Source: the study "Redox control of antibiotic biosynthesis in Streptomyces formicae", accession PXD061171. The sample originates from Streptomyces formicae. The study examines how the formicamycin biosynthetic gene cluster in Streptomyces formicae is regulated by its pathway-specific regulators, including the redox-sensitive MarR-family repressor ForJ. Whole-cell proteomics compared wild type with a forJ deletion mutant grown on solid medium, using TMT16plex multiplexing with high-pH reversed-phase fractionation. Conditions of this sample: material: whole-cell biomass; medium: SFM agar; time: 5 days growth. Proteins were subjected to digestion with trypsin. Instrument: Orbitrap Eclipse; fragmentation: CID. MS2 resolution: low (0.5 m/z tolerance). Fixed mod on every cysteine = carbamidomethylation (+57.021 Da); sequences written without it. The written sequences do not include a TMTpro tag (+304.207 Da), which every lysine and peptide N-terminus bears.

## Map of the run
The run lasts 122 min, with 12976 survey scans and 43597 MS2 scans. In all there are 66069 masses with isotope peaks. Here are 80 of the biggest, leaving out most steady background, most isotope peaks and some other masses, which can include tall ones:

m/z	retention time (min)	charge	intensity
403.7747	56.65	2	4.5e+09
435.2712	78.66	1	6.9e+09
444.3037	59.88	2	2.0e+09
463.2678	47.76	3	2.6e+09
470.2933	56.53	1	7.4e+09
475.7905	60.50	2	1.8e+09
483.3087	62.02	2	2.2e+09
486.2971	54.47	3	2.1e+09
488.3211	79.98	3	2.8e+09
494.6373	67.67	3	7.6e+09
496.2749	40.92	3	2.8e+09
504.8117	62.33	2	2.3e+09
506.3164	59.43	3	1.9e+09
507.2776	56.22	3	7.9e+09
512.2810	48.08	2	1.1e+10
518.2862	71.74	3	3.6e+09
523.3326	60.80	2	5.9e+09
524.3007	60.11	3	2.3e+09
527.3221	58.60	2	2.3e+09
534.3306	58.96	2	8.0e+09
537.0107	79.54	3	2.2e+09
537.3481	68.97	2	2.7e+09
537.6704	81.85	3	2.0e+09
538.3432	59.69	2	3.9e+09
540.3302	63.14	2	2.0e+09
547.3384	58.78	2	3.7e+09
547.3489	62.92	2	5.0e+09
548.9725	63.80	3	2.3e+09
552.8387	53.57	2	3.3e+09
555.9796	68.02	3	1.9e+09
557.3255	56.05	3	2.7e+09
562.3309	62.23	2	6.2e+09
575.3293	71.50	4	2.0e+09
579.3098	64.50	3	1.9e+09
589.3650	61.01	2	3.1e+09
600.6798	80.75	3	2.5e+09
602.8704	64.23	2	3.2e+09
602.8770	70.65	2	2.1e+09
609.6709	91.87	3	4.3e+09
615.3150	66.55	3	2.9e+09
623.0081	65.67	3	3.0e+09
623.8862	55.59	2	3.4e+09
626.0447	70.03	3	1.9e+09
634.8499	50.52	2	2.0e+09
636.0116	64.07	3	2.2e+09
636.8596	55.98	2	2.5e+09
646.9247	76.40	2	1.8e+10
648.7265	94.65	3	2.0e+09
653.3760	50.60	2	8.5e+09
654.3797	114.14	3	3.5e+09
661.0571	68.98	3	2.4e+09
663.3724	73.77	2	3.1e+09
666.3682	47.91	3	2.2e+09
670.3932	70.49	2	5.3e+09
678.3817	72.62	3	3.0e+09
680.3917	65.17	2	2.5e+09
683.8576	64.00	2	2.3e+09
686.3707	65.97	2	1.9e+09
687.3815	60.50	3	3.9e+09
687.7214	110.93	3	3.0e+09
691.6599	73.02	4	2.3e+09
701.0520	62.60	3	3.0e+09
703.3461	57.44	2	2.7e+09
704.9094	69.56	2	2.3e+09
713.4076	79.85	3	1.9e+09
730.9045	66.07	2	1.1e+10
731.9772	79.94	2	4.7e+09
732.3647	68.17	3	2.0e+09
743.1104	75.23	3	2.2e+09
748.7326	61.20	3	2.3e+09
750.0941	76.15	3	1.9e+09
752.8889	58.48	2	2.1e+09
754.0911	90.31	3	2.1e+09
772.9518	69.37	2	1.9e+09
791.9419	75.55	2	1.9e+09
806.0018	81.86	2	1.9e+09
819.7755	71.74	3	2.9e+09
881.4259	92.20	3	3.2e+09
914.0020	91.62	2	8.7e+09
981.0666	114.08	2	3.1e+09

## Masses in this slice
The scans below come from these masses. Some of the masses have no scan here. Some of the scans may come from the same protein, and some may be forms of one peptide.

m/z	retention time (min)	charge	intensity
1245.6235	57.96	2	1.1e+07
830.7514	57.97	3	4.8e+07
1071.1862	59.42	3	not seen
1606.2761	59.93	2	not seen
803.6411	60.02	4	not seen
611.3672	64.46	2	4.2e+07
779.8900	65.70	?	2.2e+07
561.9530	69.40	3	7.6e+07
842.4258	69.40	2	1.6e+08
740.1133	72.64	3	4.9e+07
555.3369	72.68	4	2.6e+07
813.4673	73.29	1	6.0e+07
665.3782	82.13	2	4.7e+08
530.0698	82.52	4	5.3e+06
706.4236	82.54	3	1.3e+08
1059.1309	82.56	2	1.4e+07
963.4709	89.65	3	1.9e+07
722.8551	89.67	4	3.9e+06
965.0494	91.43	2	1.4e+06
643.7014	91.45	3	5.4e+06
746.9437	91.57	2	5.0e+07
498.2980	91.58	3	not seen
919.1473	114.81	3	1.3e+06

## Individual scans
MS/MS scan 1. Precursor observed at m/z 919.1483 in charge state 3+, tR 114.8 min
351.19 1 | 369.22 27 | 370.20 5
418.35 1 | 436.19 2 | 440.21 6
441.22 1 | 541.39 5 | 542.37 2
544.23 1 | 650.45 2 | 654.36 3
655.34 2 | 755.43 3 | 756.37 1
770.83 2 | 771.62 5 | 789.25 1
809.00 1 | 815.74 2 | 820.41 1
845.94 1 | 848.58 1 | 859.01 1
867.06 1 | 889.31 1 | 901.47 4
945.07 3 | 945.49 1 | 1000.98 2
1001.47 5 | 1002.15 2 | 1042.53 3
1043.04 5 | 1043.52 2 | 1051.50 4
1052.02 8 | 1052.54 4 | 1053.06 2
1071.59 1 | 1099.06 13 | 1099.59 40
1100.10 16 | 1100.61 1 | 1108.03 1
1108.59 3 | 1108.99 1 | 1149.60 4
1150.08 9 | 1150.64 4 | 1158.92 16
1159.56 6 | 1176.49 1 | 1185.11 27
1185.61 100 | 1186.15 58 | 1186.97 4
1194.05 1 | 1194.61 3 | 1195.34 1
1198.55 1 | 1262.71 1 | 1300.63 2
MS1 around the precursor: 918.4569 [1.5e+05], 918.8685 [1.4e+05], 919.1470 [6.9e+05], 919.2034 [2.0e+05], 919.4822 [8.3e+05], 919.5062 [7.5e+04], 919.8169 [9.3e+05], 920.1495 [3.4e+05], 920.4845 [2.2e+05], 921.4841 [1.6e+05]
Sequence: FCGFAAEIVSTAAEELTLTAPPR
Conf.: 60%
Alternatives: anything else (confidence 40%)
Annotation: y(3) at 369.22 | b(20)-H2O++ at 1185.11 | b(19)++ at 1158.92 | b(18)-H2O++ at 1099.06 | y(4) at 440.21 | y(3) isotope at 370.20 | y(5) at 541.39 | b(19)-H2O++ at 1149.60 | b(17)++ at 1051.50 | y(7) at 755.43 | y(6) at 654.36 | b(17)-H2O++ at 1042.53 | y(5) isotope at 542.37 | b(16)++ at 1000.98 | y(7) isotope at 756.37 | y(4) isotope at 441.22

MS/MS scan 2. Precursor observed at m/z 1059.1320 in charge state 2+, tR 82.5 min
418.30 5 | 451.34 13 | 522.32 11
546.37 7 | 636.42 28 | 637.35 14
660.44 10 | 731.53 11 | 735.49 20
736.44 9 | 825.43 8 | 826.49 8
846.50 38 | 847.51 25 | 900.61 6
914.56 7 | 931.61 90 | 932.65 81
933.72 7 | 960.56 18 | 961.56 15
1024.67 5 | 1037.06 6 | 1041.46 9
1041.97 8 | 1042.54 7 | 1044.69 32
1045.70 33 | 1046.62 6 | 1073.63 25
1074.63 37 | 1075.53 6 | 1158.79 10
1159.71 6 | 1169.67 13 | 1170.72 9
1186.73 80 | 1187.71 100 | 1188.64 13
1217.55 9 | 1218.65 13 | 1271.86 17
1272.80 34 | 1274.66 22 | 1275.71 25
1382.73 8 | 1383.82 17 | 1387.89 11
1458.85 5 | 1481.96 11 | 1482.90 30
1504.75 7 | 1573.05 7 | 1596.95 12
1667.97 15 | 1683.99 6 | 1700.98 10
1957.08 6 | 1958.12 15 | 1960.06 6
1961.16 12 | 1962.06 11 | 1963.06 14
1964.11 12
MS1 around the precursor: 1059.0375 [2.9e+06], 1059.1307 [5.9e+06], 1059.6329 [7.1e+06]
Sequence: LQNADNILPVVNAK
Conf.: 99%
Alternatives: -
Annotation: y(6) at 931.61 | b(8) at 1186.73 | b(5) at 846.50 | y(7) at 1044.69 | y(3) at 636.42 | b(7) at 1073.63 | b(5) isotope at 847.51 | y(4) at 735.49 | b(6) at 960.56 | y(9) at 1271.86 | y(3) isotope at 637.35 | y(1) at 451.34 | b(8)-NH3 at 1169.67 | y(2) at 522.32 | b(11) at 1481.96 | b(4) at 731.53 | b(3) at 660.44 | b(8)-NH3 isotope at 1170.72 | y(4) isotope at 736.44 | b(10) at 1382.73 | y(6)-NH3 at 914.56 | b(2) at 546.37 | b(1) at 418.30

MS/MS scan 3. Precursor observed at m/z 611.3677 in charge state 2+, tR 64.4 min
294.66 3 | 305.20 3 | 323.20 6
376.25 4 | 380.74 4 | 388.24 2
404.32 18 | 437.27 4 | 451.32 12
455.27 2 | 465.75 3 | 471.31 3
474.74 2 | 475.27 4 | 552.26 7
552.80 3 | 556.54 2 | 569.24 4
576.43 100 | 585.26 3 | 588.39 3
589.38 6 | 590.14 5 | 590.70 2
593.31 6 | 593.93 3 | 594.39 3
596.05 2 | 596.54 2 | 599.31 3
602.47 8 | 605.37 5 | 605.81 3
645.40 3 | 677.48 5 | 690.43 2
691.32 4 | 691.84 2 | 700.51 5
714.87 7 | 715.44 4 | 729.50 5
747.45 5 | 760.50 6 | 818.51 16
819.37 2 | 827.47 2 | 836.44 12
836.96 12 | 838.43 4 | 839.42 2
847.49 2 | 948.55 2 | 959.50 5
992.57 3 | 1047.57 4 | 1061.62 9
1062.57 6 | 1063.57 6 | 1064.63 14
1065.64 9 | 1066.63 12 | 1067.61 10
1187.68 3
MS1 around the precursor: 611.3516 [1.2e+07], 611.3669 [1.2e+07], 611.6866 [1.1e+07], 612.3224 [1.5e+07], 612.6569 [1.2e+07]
Sequence: VAGPAFTVR
Conf.: 99%
Alternatives: -
Annotation: y(5)-NH3 at 576.43 | b(1) at 404.32 | y(8) at 818.51 | y(5) at 593.31 | y(7)-H2O at 729.50 | b(5) at 700.51 | y(7) at 747.45 | a(1) at 376.25 | b(2) at 475.27 | b(8) at 1047.57 | b(6) at 847.49 | y(8) isotope at 819.37 | y(6) at 690.43 | b(7) at 948.55

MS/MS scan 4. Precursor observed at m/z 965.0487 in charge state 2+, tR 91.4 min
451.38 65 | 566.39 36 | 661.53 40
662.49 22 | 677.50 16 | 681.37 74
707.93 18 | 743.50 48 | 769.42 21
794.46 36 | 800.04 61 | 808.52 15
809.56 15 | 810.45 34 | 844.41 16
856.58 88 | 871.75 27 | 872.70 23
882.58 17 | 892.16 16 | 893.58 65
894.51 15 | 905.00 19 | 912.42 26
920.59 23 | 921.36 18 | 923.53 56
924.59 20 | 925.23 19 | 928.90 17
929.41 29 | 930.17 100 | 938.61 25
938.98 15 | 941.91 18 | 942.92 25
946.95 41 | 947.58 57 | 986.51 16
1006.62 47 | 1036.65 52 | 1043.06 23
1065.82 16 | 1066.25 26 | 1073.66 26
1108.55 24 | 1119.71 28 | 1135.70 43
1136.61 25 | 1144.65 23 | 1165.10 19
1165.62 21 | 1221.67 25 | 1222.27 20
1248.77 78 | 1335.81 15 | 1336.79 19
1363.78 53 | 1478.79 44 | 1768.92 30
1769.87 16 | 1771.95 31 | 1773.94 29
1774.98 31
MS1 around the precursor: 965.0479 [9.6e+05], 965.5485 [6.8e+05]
Sequence: NFDLVILEDDK
Conf.: 99%
Alternatives: -
Annotation: y(8) at 1248.77 | y(3) or b(3) at 681.37 | b(5) at 893.58 | y(1) at 451.38 | y(5) at 923.53 | y(9) at 1363.78 | y(6) at 1036.65 | b(6) at 1006.62 | b(10) at 1478.79 | y(7) at 1135.70 | y(2) or b(2) at 566.39 | b(4) at 794.46 | y(4) at 810.45 | b(7) at 1119.71 | y(7) isotope at 1136.61 | y(5) isotope at 924.59 | a(9) at 1335.81 | b(5) isotope at 894.51

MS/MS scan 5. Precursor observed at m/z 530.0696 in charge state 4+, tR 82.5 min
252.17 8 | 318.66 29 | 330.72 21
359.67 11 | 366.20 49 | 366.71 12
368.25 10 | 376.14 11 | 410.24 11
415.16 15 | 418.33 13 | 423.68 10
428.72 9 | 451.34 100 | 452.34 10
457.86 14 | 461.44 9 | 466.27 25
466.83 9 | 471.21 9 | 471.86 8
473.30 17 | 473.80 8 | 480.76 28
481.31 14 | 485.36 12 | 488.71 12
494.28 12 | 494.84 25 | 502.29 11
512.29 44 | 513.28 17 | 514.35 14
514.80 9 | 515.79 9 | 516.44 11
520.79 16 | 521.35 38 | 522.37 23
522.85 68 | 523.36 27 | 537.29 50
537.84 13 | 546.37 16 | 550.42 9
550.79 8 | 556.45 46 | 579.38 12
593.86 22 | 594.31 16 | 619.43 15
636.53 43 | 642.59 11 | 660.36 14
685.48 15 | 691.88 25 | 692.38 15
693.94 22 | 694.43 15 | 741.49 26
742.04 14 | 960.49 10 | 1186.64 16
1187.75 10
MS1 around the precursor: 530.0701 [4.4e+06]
Same neutral mass as scan 2, at another charge and at about the same time. Shared peaks include scan 2's b(1), b(2), b(3), b(6), b(8), y(1) and y(2).
Sequence: LQNADNILPVVNAK
Conf.: 99%
Alternatives: -
Annotation: y(1) at 451.34 | y(7)++ at 522.85 | b(7)++ at 537.29 | b(4)++ at 366.20 | y(9)++ or y(3) at 636.53 | b(11)++ at 741.49 | b(10)++ at 691.88 | y(6)++ at 466.27 | y(2) at 522.37 | y(10)++ at 693.94 | b(8)++ at 593.86 | b(2) at 546.37 | b(8) at 1186.64 | y(3)-NH3 at 619.43 | b(3) at 660.36 | b(1) at 418.33 | y(8)++ at 579.38 | b(9)++ at 642.59 | y(1) isotope at 452.34 | y(4)++ at 368.25 | b(8) isotope at 1187.75 | b(6) at 960.49

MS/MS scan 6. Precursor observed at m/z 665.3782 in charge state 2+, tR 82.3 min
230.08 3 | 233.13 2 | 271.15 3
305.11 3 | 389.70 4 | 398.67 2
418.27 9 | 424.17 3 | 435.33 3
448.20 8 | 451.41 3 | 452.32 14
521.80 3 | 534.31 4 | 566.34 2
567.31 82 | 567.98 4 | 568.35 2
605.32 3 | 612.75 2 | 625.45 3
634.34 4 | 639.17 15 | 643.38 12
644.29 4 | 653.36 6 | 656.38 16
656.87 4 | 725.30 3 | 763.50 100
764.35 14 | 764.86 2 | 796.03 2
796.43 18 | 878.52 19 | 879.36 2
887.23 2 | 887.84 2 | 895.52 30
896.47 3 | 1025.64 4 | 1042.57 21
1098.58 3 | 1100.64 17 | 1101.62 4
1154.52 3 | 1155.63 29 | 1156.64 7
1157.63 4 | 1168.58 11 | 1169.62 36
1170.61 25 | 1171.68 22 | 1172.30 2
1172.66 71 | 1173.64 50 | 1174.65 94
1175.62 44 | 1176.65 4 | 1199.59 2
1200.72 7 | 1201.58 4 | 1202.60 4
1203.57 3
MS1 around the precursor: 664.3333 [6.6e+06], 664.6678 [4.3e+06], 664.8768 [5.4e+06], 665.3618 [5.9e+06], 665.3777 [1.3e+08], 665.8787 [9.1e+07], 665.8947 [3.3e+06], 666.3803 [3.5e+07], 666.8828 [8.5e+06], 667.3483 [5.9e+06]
Sequence: FDGTAVFLR
Conf.: 99%
Alternatives: -
Annotation: y(7) at 763.50 | b(2) at 567.31 | b(6) at 895.52 | b(8) at 1155.63 | b(7) at 1042.57 | y(8) at 878.52 | b(5) at 796.43 | prec-H2O++ at 656.38 | y(7) isotope at 764.35 | b(1) at 452.32 | y(3)-NH3 at 418.27 | b(8) isotope at 1156.64 | y(4) at 534.31 | b(4) at 725.30 | b(6) isotope at 896.47 | y(5) at 605.32 | y(3) at 435.33 | y(2)-NH3 at 271.15 | y(8) isotope at 879.36

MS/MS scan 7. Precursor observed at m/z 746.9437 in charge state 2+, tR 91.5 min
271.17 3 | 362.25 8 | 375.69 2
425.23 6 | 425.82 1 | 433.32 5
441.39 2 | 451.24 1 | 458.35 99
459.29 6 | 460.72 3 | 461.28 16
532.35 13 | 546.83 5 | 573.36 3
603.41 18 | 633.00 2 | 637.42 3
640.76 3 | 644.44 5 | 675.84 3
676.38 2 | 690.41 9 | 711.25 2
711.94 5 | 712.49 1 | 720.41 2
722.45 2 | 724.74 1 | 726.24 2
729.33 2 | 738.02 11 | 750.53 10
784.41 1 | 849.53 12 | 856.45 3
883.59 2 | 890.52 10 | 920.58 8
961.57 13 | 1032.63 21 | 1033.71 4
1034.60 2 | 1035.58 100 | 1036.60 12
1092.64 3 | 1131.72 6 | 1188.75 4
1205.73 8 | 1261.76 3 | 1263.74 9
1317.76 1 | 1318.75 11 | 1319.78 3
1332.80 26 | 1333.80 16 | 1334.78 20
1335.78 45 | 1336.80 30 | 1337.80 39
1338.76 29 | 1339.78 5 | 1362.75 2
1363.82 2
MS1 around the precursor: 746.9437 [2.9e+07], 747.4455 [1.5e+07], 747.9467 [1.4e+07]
Sequence: GVAAFVADGLIR
Conf.: 99%
Alternatives: -
Annotation: b(8) at 1035.58 | y(4) at 458.35 | y(10) at 1032.63 | b(4) at 603.41 | b(2) at 461.28 | y(9) at 961.57 | b(3) at 532.35 | b(8) isotope at 1036.60 | b(6) at 849.53 | prec-H2O++ at 738.02 | b(11) at 1318.75 | y(8) at 890.52 | b(5) at 750.53 | b(7) at 920.58 | b(1) at 362.25 | b(10) at 1205.73 | y(11) at 1131.72 | y(4) isotope at 459.29 | y(6) at 644.44 | a(2) at 433.32 | y(10) isotope at 1033.71 | b(9) at 1092.64 | y(2)-NH3 at 271.17 | b(11) isotope at 1319.78 | y(5) at 573.36 | y(4)-NH3 at 441.39

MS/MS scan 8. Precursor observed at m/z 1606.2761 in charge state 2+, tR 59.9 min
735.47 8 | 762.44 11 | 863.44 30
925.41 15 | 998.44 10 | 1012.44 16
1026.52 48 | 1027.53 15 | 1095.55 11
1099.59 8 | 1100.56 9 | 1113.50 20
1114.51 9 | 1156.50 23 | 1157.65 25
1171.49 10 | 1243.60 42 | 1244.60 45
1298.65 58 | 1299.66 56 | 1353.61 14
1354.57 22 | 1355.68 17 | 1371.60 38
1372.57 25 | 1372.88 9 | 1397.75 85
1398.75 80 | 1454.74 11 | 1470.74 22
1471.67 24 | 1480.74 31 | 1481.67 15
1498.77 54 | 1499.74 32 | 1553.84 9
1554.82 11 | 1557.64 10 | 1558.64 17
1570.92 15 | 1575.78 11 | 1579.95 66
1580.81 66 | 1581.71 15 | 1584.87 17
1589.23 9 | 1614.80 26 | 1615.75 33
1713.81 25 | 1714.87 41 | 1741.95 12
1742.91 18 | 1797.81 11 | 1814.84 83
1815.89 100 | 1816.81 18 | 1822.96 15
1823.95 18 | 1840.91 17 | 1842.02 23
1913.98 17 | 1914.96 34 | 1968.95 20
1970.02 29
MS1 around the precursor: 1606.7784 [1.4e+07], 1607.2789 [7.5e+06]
Sequence: GTGNTQYSGQVTVGSVQSGSSYNLTDSGR
Conf.: 99%
Alternatives: -
Annotation: y(18) isotope at 1815.89 | b(11) at 1397.75 | y(18) at 1814.84 | b(11) isotope at 1398.75 | b(10) at 1298.65 | b(10) isotope at 1299.66 | b(12) at 1498.77 | b(7) at 1026.52 | y(12) at 1243.60 | y(13) at 1371.60 | b(12) isotope at 1499.74 | b(12)-H2O at 1480.74 | b(6) at 863.44 | b(17) isotope at 1970.02 | y(16) at 1614.80 | y(17) at 1713.81 | y(13) isotope at 1372.57 | y(14) isotope at 1471.67 | b(16) isotope at 1842.02 | y(11) at 1156.50 | y(14) at 1470.74 | y(13)-NH3 at 1354.57 | b(17) at 1968.95 | b(8) at 1113.50 | y(19) at 1913.98 | b(16) at 1840.91 | y(13)-NH3 isotope at 1355.68 | y(9) at 1012.44 | b(16)-H2O at 1822.96 | b(7) isotope at 1027.53 | y(8) at 925.41 | y(13)-H2O at 1353.61 | b(15) at 1741.95 | y(7) at 762.44 | b(8)-H2O at 1095.55 | y(18)-NH3 at 1797.81 | y(15) at 1557.64 | a(7) at 998.44 | b(8) isotope at 1114.51 | y(10) at 1099.59 | b(5) at 735.47

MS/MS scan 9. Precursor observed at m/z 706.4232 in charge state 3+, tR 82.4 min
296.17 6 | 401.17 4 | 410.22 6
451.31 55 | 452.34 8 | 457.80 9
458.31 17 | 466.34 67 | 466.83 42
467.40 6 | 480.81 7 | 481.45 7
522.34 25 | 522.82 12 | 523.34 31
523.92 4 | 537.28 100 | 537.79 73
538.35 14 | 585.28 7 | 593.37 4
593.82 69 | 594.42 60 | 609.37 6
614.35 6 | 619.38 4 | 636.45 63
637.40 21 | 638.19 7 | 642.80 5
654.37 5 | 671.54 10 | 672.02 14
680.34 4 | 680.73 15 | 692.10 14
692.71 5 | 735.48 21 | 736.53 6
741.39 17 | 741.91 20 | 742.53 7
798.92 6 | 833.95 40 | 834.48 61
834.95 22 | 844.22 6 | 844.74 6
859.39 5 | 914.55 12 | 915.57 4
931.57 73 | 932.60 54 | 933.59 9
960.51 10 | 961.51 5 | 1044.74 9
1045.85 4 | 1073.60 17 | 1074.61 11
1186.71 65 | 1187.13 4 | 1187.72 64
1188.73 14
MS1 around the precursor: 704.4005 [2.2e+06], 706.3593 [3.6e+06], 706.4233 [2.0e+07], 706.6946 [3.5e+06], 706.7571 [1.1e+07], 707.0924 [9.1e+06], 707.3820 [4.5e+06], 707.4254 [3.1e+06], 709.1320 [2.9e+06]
Same neutral mass as scan 5, in a different charge state and at about the same time. Recurring here: scan 5's b(8), b(8)++, b(10)++, b(11)++, y(1), y(2), y(6)++ and y(7)++.
Sequence: LQNADNILPVVNAK
Conf.: 99%
Alternatives: -
Annotation: b(7)++ at 537.28 | y(6) at 931.57 | b(8)++ at 593.82 | y(6)++ at 466.34 | b(8) at 1186.71 | y(3) at 636.45 | y(5) at 834.48 | y(1) at 451.31 | y(6) isotope at 932.60 | b(13)++ at 833.95 | y(7)++ at 523.34 | y(2) at 522.34 | y(3) isotope at 637.40 | y(4) at 735.48 | b(11)++ at 741.91 | b(7) at 1073.60 | b(10)++ at 692.10 | y(6)-NH3 at 914.55 | b(7) isotope at 1074.61 | b(6) at 960.51 | y(7) at 1044.74 | y(1) isotope at 452.34 | y(4) isotope at 736.53 | b(6) isotope at 961.51 | y(7) isotope at 1045.85 | y(6)-NH3 isotope at 915.57 | y(3)-NH3 at 619.38

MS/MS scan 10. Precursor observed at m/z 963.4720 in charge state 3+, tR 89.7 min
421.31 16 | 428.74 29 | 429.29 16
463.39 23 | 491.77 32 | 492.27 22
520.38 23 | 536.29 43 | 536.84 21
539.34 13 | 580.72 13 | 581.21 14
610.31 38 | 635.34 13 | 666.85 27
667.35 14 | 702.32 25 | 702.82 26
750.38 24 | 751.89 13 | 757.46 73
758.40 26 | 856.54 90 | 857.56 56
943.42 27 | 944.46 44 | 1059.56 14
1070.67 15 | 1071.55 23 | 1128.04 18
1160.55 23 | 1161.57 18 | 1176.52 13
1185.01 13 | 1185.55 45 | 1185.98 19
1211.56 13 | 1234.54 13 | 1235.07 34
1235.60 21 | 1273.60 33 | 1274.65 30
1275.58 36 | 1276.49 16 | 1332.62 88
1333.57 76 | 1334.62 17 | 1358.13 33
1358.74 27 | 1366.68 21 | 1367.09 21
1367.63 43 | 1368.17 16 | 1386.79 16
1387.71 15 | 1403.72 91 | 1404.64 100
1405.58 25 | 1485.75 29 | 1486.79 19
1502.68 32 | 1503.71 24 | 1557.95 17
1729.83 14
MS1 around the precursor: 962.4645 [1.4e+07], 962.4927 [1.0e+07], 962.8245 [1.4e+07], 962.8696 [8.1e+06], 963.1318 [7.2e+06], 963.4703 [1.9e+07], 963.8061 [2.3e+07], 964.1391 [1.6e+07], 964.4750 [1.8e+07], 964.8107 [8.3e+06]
Sequence: YAAFVSGASDLVAGDTN(+0.98)GHDDVFVR
Conf.: 98%
Alternatives: -
Annotation: y(13) isotope at 1404.64 | y(13) at 1403.72 | b(5) at 856.54 | y(12) at 1332.62 | y(12) isotope at 1333.57 | b(4) at 757.46 | b(5) isotope at 857.56 | y(8) at 944.46 | b(8)++ at 536.29 | b(3) at 610.31 | y(11) at 1275.58 | b(22)++ at 1235.07 | b(24)++ at 1358.13 | b(10) at 1273.60 | y(14) at 1502.68 | b(10) isotope at 1274.65 | b(12) at 1485.75 | b(5)++ at 428.74 | b(6) at 943.42 | y(12)++ at 666.85 | a(11) at 1358.74 | b(4) isotope at 758.40 | y(13)++ at 702.32 | y(14) isotope at 1503.71 | y(6) at 750.38 | y(4) at 520.38 | y(10) at 1160.55 | b(8) at 1071.55 | b(12) isotope at 1486.79 | y(10) isotope at 1161.57 | y(11) isotope at 1276.49 | y(3) at 421.31 | b(11) at 1386.79 | b(11) isotope at 1387.71 | y(9) at 1059.56 | b(21)-NH3++ or b(21)-H2O++ at 1176.52 | y(5) at 635.34 | y(24)++ at 1211.56 | b(2) at 539.34 | y(14)++ at 751.89 | y(10)++ at 580.72 | b(21)++ at 1185.01

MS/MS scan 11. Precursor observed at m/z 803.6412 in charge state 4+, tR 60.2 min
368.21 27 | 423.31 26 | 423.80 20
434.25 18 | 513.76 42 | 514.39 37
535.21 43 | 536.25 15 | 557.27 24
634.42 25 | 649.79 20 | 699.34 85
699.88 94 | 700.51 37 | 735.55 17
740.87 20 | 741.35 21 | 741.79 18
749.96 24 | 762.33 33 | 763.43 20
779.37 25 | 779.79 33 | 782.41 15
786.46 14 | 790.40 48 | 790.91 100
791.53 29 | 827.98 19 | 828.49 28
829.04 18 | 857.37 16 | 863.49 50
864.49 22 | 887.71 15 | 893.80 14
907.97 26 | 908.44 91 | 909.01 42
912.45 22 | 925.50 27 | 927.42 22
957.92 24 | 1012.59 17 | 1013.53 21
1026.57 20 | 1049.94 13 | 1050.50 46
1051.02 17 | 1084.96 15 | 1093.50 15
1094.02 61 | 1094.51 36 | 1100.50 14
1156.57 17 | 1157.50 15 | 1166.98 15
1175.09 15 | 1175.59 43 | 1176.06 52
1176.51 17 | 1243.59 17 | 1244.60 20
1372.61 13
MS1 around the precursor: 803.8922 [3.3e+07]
Same neutral mass as scan 8, at another charge and at about the same time. The peaks in common include that scan's b(6), b(7), y(7), y(8), y(9), y(11) and y(12).
Sequence: GTGNTQYSGQVTVGSVQSGSSYNLTDSGR
Conf.: 99%
Alternatives: -
Annotation: b(6) at 863.49 | y(21)++ at 1050.50 | y(5) at 535.21 | y(15)++ at 779.79 | y(7) at 762.33 | y(8) at 925.50 | y(18)++ at 907.97 | b(4) at 634.42 | b(6) isotope at 864.49 | b(7) at 1026.57 | y(7) isotope at 763.43 | b(14)++ at 827.98 | y(4) at 434.25 | y(12) at 1243.59 | y(9) at 1012.59 | y(11) at 1156.57 | y(17)++ at 857.37 | y(5) isotope at 536.25 | y(22)++ at 1093.50 | y(11) isotope at 1157.50 | y(23)++ at 1175.09 | b(20)++ at 1100.50

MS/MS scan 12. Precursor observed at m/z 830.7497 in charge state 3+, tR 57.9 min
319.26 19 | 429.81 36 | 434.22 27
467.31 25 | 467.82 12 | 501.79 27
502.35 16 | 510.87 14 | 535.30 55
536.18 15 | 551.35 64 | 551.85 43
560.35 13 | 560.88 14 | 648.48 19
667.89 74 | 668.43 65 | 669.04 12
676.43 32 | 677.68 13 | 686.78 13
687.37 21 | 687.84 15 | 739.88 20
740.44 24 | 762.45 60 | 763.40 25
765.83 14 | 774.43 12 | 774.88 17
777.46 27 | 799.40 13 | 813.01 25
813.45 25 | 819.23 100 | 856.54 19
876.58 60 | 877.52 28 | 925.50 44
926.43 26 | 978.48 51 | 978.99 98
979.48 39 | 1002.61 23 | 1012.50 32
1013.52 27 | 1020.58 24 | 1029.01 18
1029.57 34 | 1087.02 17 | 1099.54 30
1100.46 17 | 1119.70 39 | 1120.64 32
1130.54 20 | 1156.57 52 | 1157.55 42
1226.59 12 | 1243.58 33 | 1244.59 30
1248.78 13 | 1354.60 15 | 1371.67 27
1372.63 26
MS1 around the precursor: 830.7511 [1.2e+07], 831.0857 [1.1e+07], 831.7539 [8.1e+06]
Relative to scan 11, this peptide measures about 721.31 Da lighter. The peaks in common include that scan's y(4), y(5), y(7), y(8), y(9), y(11) and y(12). Shifted by that mass, divided by the ion's charge: scan 11's b(20)++ to 739.88 (b(13)++ here).
Sequence: SGQVTVGSVQSGSSYNLTDSGR
Conf.: 99%
Alternatives: -
Annotation: b(17)++ at 978.99 | b(11)++ at 667.89 | y(7) at 762.45 | b(6) at 876.58 | y(5) at 535.30 | y(11) at 1156.57 | y(8) at 925.50 | y(11) isotope at 1157.55 | b(9) at 1119.70 | y(12) at 1243.58 | b(4) at 676.43 | y(9) at 1012.50 | b(9) isotope at 1120.64 | y(10) at 1099.54 | y(12) isotope at 1244.59 | b(6) isotope at 877.52 | y(4) at 434.22 | b(5) at 777.46 | y(13) at 1371.67 | y(13) isotope at 1372.63 | y(8) isotope at 926.43 | y(7) isotope at 763.40 | b(8) at 1020.58 | b(8)-H2O at 1002.61 | b(12)-H2O++ at 687.37 | b(13)++ at 739.88 | y(6) or a(4) at 648.48 | y(3) at 319.26 | b(18)++ at 1029.01 | y(10) isotope at 1100.46 | y(5) isotope at 536.18 | y(13)-NH3 at 1354.60 | b(8)++ at 510.87 | b(3)-NH3 or b(9)++ at 560.35 | b(14)-H2O++ at 774.43 | y(12)-NH3 at 1226.59

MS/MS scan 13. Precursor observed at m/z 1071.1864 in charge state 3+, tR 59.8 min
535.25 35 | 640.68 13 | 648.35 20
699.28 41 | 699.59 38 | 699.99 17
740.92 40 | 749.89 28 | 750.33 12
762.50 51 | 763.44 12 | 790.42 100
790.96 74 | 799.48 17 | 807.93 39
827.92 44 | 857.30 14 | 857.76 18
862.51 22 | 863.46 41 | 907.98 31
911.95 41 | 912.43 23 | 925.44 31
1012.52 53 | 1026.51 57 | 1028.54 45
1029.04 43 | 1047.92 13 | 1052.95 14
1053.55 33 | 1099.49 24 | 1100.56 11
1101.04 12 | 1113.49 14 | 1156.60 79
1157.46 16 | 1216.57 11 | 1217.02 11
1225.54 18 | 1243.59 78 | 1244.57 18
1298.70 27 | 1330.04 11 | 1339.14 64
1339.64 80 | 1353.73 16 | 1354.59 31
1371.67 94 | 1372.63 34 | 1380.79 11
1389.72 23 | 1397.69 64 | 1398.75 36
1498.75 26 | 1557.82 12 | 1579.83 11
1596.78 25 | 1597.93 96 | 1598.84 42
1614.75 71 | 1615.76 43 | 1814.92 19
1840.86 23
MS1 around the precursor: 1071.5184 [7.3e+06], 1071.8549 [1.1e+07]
Same neutral mass as scan 8, in a different charge state and at about the same time. The peaks in common include scan 8's y(9), y(10), y(11), y(12), y(13), y(15), y(16) and y(18).
Sequence: GTGNTQYSGQVTVGSVQSGSSYNLTDSGR
Conf.: 99%
Alternatives: -
Annotation: b(13) at 1597.93 | y(13) at 1371.67 | b(24)++ at 1339.64 | y(11) at 1156.60 | y(12) at 1243.59 | y(16) at 1614.75 | b(11) at 1397.69 | b(7) at 1026.51 | y(9) at 1012.52 | y(7) at 762.50 | b(18)++ at 1028.54 | b(14)++ at 827.92 | y(16) isotope at 1615.76 | b(13) isotope at 1598.84 | b(6) at 863.46 | y(16)++ at 807.93 | b(11) isotope at 1398.75 | y(5) at 535.25 | y(13) isotope at 1372.63 | y(18)++ at 907.98 | y(8) at 925.44 | b(12)++ at 749.89 | b(10) at 1298.70 | b(12) at 1498.75 | y(16)-H2O at 1596.78 | y(10) at 1099.49 | b(16) at 1840.86 | b(25)++ at 1389.72 | b(15)-H2O++ at 862.51 | y(6) at 648.35 | y(18) at 1814.92 | y(17)++ at 857.76 | y(12)-H2O or b(22)++ at 1225.54 | y(12) isotope at 1244.57 | y(11) isotope at 1157.46 | y(13)-H2O at 1353.73 | b(8) at 1113.49 | y(7) isotope at 763.44 | b(20)++ at 1101.04 | y(15) at 1557.82 | b(25)-H2O++ or b(11)-NH3 at 1380.79 | b(13)-H2O at 1579.83 | b(22)-H2O++ at 1216.57

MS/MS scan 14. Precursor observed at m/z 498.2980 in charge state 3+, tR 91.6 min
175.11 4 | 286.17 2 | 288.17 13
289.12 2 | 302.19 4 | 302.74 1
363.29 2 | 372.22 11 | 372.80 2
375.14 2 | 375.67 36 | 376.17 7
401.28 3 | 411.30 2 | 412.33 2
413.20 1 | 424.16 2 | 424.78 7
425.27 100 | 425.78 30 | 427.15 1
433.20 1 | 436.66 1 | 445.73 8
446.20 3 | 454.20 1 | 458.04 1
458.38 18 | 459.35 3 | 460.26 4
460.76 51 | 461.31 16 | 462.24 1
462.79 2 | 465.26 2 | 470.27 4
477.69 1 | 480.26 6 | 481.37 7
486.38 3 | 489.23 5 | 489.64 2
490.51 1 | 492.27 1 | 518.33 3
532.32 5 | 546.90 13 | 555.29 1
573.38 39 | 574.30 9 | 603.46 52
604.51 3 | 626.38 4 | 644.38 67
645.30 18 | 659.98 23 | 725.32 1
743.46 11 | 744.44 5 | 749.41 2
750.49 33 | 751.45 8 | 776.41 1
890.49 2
The same neutral mass as scan 7, in a different charge state and at about the same time. The peaks in common include that scan's b(2), b(3), b(5), y(4), y(5), y(6) and y(8).
Sequence: GVAAFVADGLIR
Conf.: 99%
Alternatives: -
Annotation: b(6)++ at 425.27 | y(6) at 644.38 | b(10)++ or b(4) at 603.46 | b(7)++ at 460.76 | y(5) at 573.38 | b(5) at 750.49 | b(11)++ at 659.98 | y(6) isotope at 645.30 | y(4) at 458.38 | b(2) at 461.31 | b(9)++ at 546.90 | y(2) at 288.17 | y(7) at 743.46 | y(7)++ at 372.22 | y(5) isotope at 574.30 | y(8)++ at 445.73 | b(5) isotope at 751.45 | y(9)++ at 481.37 | b(3) at 532.32 | y(7) isotope at 744.44 | y(1) at 175.11 | y(6)-H2O at 626.38 | y(4) isotope at 459.35 | b(8)++ at 518.33 | y(3) at 401.28 | y(8) at 890.49 | b(2) isotope at 462.24

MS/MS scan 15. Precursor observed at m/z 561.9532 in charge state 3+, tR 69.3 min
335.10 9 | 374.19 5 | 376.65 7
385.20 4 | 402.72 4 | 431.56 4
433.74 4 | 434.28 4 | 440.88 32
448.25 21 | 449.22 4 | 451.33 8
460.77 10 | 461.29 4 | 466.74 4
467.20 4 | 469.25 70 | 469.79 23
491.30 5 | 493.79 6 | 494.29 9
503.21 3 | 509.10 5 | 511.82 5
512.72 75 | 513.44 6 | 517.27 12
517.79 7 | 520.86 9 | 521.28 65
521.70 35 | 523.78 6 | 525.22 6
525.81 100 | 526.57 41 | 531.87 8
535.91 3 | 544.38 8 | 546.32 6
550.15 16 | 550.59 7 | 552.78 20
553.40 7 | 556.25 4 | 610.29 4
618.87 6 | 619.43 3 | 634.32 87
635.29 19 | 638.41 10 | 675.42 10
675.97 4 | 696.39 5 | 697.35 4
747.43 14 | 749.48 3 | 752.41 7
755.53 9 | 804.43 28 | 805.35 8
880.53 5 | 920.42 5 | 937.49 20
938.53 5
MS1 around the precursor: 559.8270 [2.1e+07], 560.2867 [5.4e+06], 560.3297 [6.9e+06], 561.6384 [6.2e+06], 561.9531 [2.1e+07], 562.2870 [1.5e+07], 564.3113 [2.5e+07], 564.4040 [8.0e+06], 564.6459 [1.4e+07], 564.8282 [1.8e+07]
Sequence: EGFNQGLADLCR
Conf.: 99%
Alternatives: -
Annotation: b(7)++ at 525.81 | y(5) at 634.32 | b(6)++ at 469.25 | b(5)++ at 440.88 | y(7) at 804.43 | y(3) at 448.25 | b(6) at 937.49 | y(5) isotope at 635.29 | y(6) at 747.43 | b(10)++ at 675.42 | b(3) at 638.41 | b(11)++ at 755.53 | y(2) at 335.10 | y(7) isotope at 805.35 | b(4) at 752.41 | b(9)++ at 618.87 | y(9)++ at 523.78 | b(2) at 491.30 | b(6) isotope at 938.53 | y(6)++ at 374.19 | b(5) at 880.53 | y(8)++ at 466.74 | y(3) isotope at 449.22 | b(1) at 434.28 | y(7)++ at 402.72

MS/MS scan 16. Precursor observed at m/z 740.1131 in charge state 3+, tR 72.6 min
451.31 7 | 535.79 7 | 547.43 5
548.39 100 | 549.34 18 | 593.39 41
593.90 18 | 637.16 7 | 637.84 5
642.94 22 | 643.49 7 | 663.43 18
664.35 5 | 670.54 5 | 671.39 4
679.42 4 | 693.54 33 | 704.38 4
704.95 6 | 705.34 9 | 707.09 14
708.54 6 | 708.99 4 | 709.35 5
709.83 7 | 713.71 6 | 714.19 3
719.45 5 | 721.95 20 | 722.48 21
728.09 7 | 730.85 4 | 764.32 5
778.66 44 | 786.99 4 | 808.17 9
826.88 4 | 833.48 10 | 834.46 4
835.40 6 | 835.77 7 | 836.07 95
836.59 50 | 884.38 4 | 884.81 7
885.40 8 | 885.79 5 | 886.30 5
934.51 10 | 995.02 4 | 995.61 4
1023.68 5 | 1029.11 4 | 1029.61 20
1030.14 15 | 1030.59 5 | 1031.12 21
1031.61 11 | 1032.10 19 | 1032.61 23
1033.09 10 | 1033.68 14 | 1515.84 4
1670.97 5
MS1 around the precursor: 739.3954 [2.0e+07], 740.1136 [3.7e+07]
Sequence: KYGIDVTGIDPK
Conf.: 99%
Alternatives: -
Annotation: y(2) at 548.39 | b(10)++ at 836.07 | b(9)++ at 778.66 | b(5)++ at 593.39 | b(7)++ at 693.54 | b(6)++ at 642.94 | b(8)++ at 721.95 | y(2) isotope at 549.34 | y(3) at 663.43 | y(6) at 934.51 | y(5) at 833.48 | y(1) at 451.31 | b(4)++ at 535.79 | y(3) isotope at 664.35 | b(10) at 1670.97 | y(5) isotope at 834.46

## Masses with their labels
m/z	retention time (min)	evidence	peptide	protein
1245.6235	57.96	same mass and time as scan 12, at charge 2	SGQVTVGSVQSGSSYNLTDSGR	Neutral metalloproteinase (A0A291QGJ2)
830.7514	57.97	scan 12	SGQVTVGSVQSGSSYNLTDSGR	Neutral metalloproteinase (A0A291QGJ2)
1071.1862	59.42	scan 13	GTGNTQYSGQVTVGSVQSGSSYNLTDSGR	Neutral metalloproteinase (A0A291QGJ2)
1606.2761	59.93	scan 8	GTGNTQYSGQVTVGSVQSGSSYNLTDSGR	Neutral metalloproteinase (A0A291QGJ2)
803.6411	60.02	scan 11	GTGNTQYSGQVTVGSVQSGSSYNLTDSGR	Neutral metalloproteinase (A0A291QGJ2)
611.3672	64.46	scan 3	VAGPAFTVR	Putative 4-hydroxy-4-methyl-2-oxoglutarate aldolase (A0A291QNE8)
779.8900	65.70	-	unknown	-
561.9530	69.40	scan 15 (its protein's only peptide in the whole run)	EGFNQGLADLCR	hemL (rests on one peptide)
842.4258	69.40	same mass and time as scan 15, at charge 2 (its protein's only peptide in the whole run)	EGFNQGLADLCR	hemL (rests on one peptide)
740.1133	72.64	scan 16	KYGIDVTGIDPK	L-proline glycine betaine binding ABC transporter protein ProX (A0A291QCY5)
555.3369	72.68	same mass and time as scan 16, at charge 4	KYGIDVTGIDPK	L-proline glycine betaine binding ABC transporter protein ProX (A0A291QCY5)
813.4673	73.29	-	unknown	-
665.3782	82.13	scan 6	FDGTAVFLR	WD40 domain protein beta Propeller (A0A291QG87)
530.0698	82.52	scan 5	LQNADNILPVVNAK	L-proline glycine betaine binding ABC transporter protein ProX (A0A291QCY5)
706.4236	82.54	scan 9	LQNADNILPVVNAK	L-proline glycine betaine binding ABC transporter protein ProX (A0A291QCY5)
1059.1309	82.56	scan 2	LQNADNILPVVNAK	L-proline glycine betaine binding ABC transporter protein ProX (A0A291QCY5)
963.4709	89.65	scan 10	YAAFVSGASDLVAGDTN(+0.98)GHDDVFVR	WD40 domain protein beta Propeller (A0A291QG87)
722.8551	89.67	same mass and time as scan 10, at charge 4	YAAFVSGASDLVAGDTN(+0.98)GHDDVFVR	WD40 domain protein beta Propeller (A0A291QG87)
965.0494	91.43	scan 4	NFDLVILEDDK	L-proline glycine betaine binding ABC transporter protein ProX (A0A291QCY5)
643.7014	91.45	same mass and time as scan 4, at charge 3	NFDLVILEDDK	L-proline glycine betaine binding ABC transporter protein ProX (A0A291QCY5)
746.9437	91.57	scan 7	GVAAFVADGLIR	Putative 4-hydroxy-4-methyl-2-oxoglutarate aldolase (A0A291QNE8)
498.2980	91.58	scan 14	GVAAFVADGLIR	Putative 4-hydroxy-4-methyl-2-oxoglutarate aldolase (A0A291QNE8)
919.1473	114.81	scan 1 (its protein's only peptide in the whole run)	FCGFAAEIVSTAAEELTLTAPPR (uncertain)	Acetoin dehydrogenase E1 component beta-subunit (A0A291Q1C3), if the peptide is right (rests on one peptide)

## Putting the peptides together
- Scans 2, 4, 5, 9 and 16: 3 peptides of L-proline glycine betaine binding ABC transporter protein ProX (KY5_4464, A0A291QCY5). These scans cover residues 196-207, 237-247 and 249-262 of its 316 residues.
- Scans 3, 7 and 14: 2 peptides of Putative 4-hydroxy-4-methyl-2-oxoglutarate aldolase (KY5_8069c, A0A291QNE8). These scans cover residues 42-50 and 96-107 of its 210 residues.
- Scans 6 and 10: 2 peptides of WD40 domain protein beta Propeller (KY5_5701, A0A291QG87). These scans cover residues 67-91 and 183-191 of its 422 residues.
- Scans 8, 11, 12 and 13: 2 peptides of Neutral metalloproteinase (KY5_5586c, A0A291QGJ2). These scans cover residues 229-257 of its 677 residues.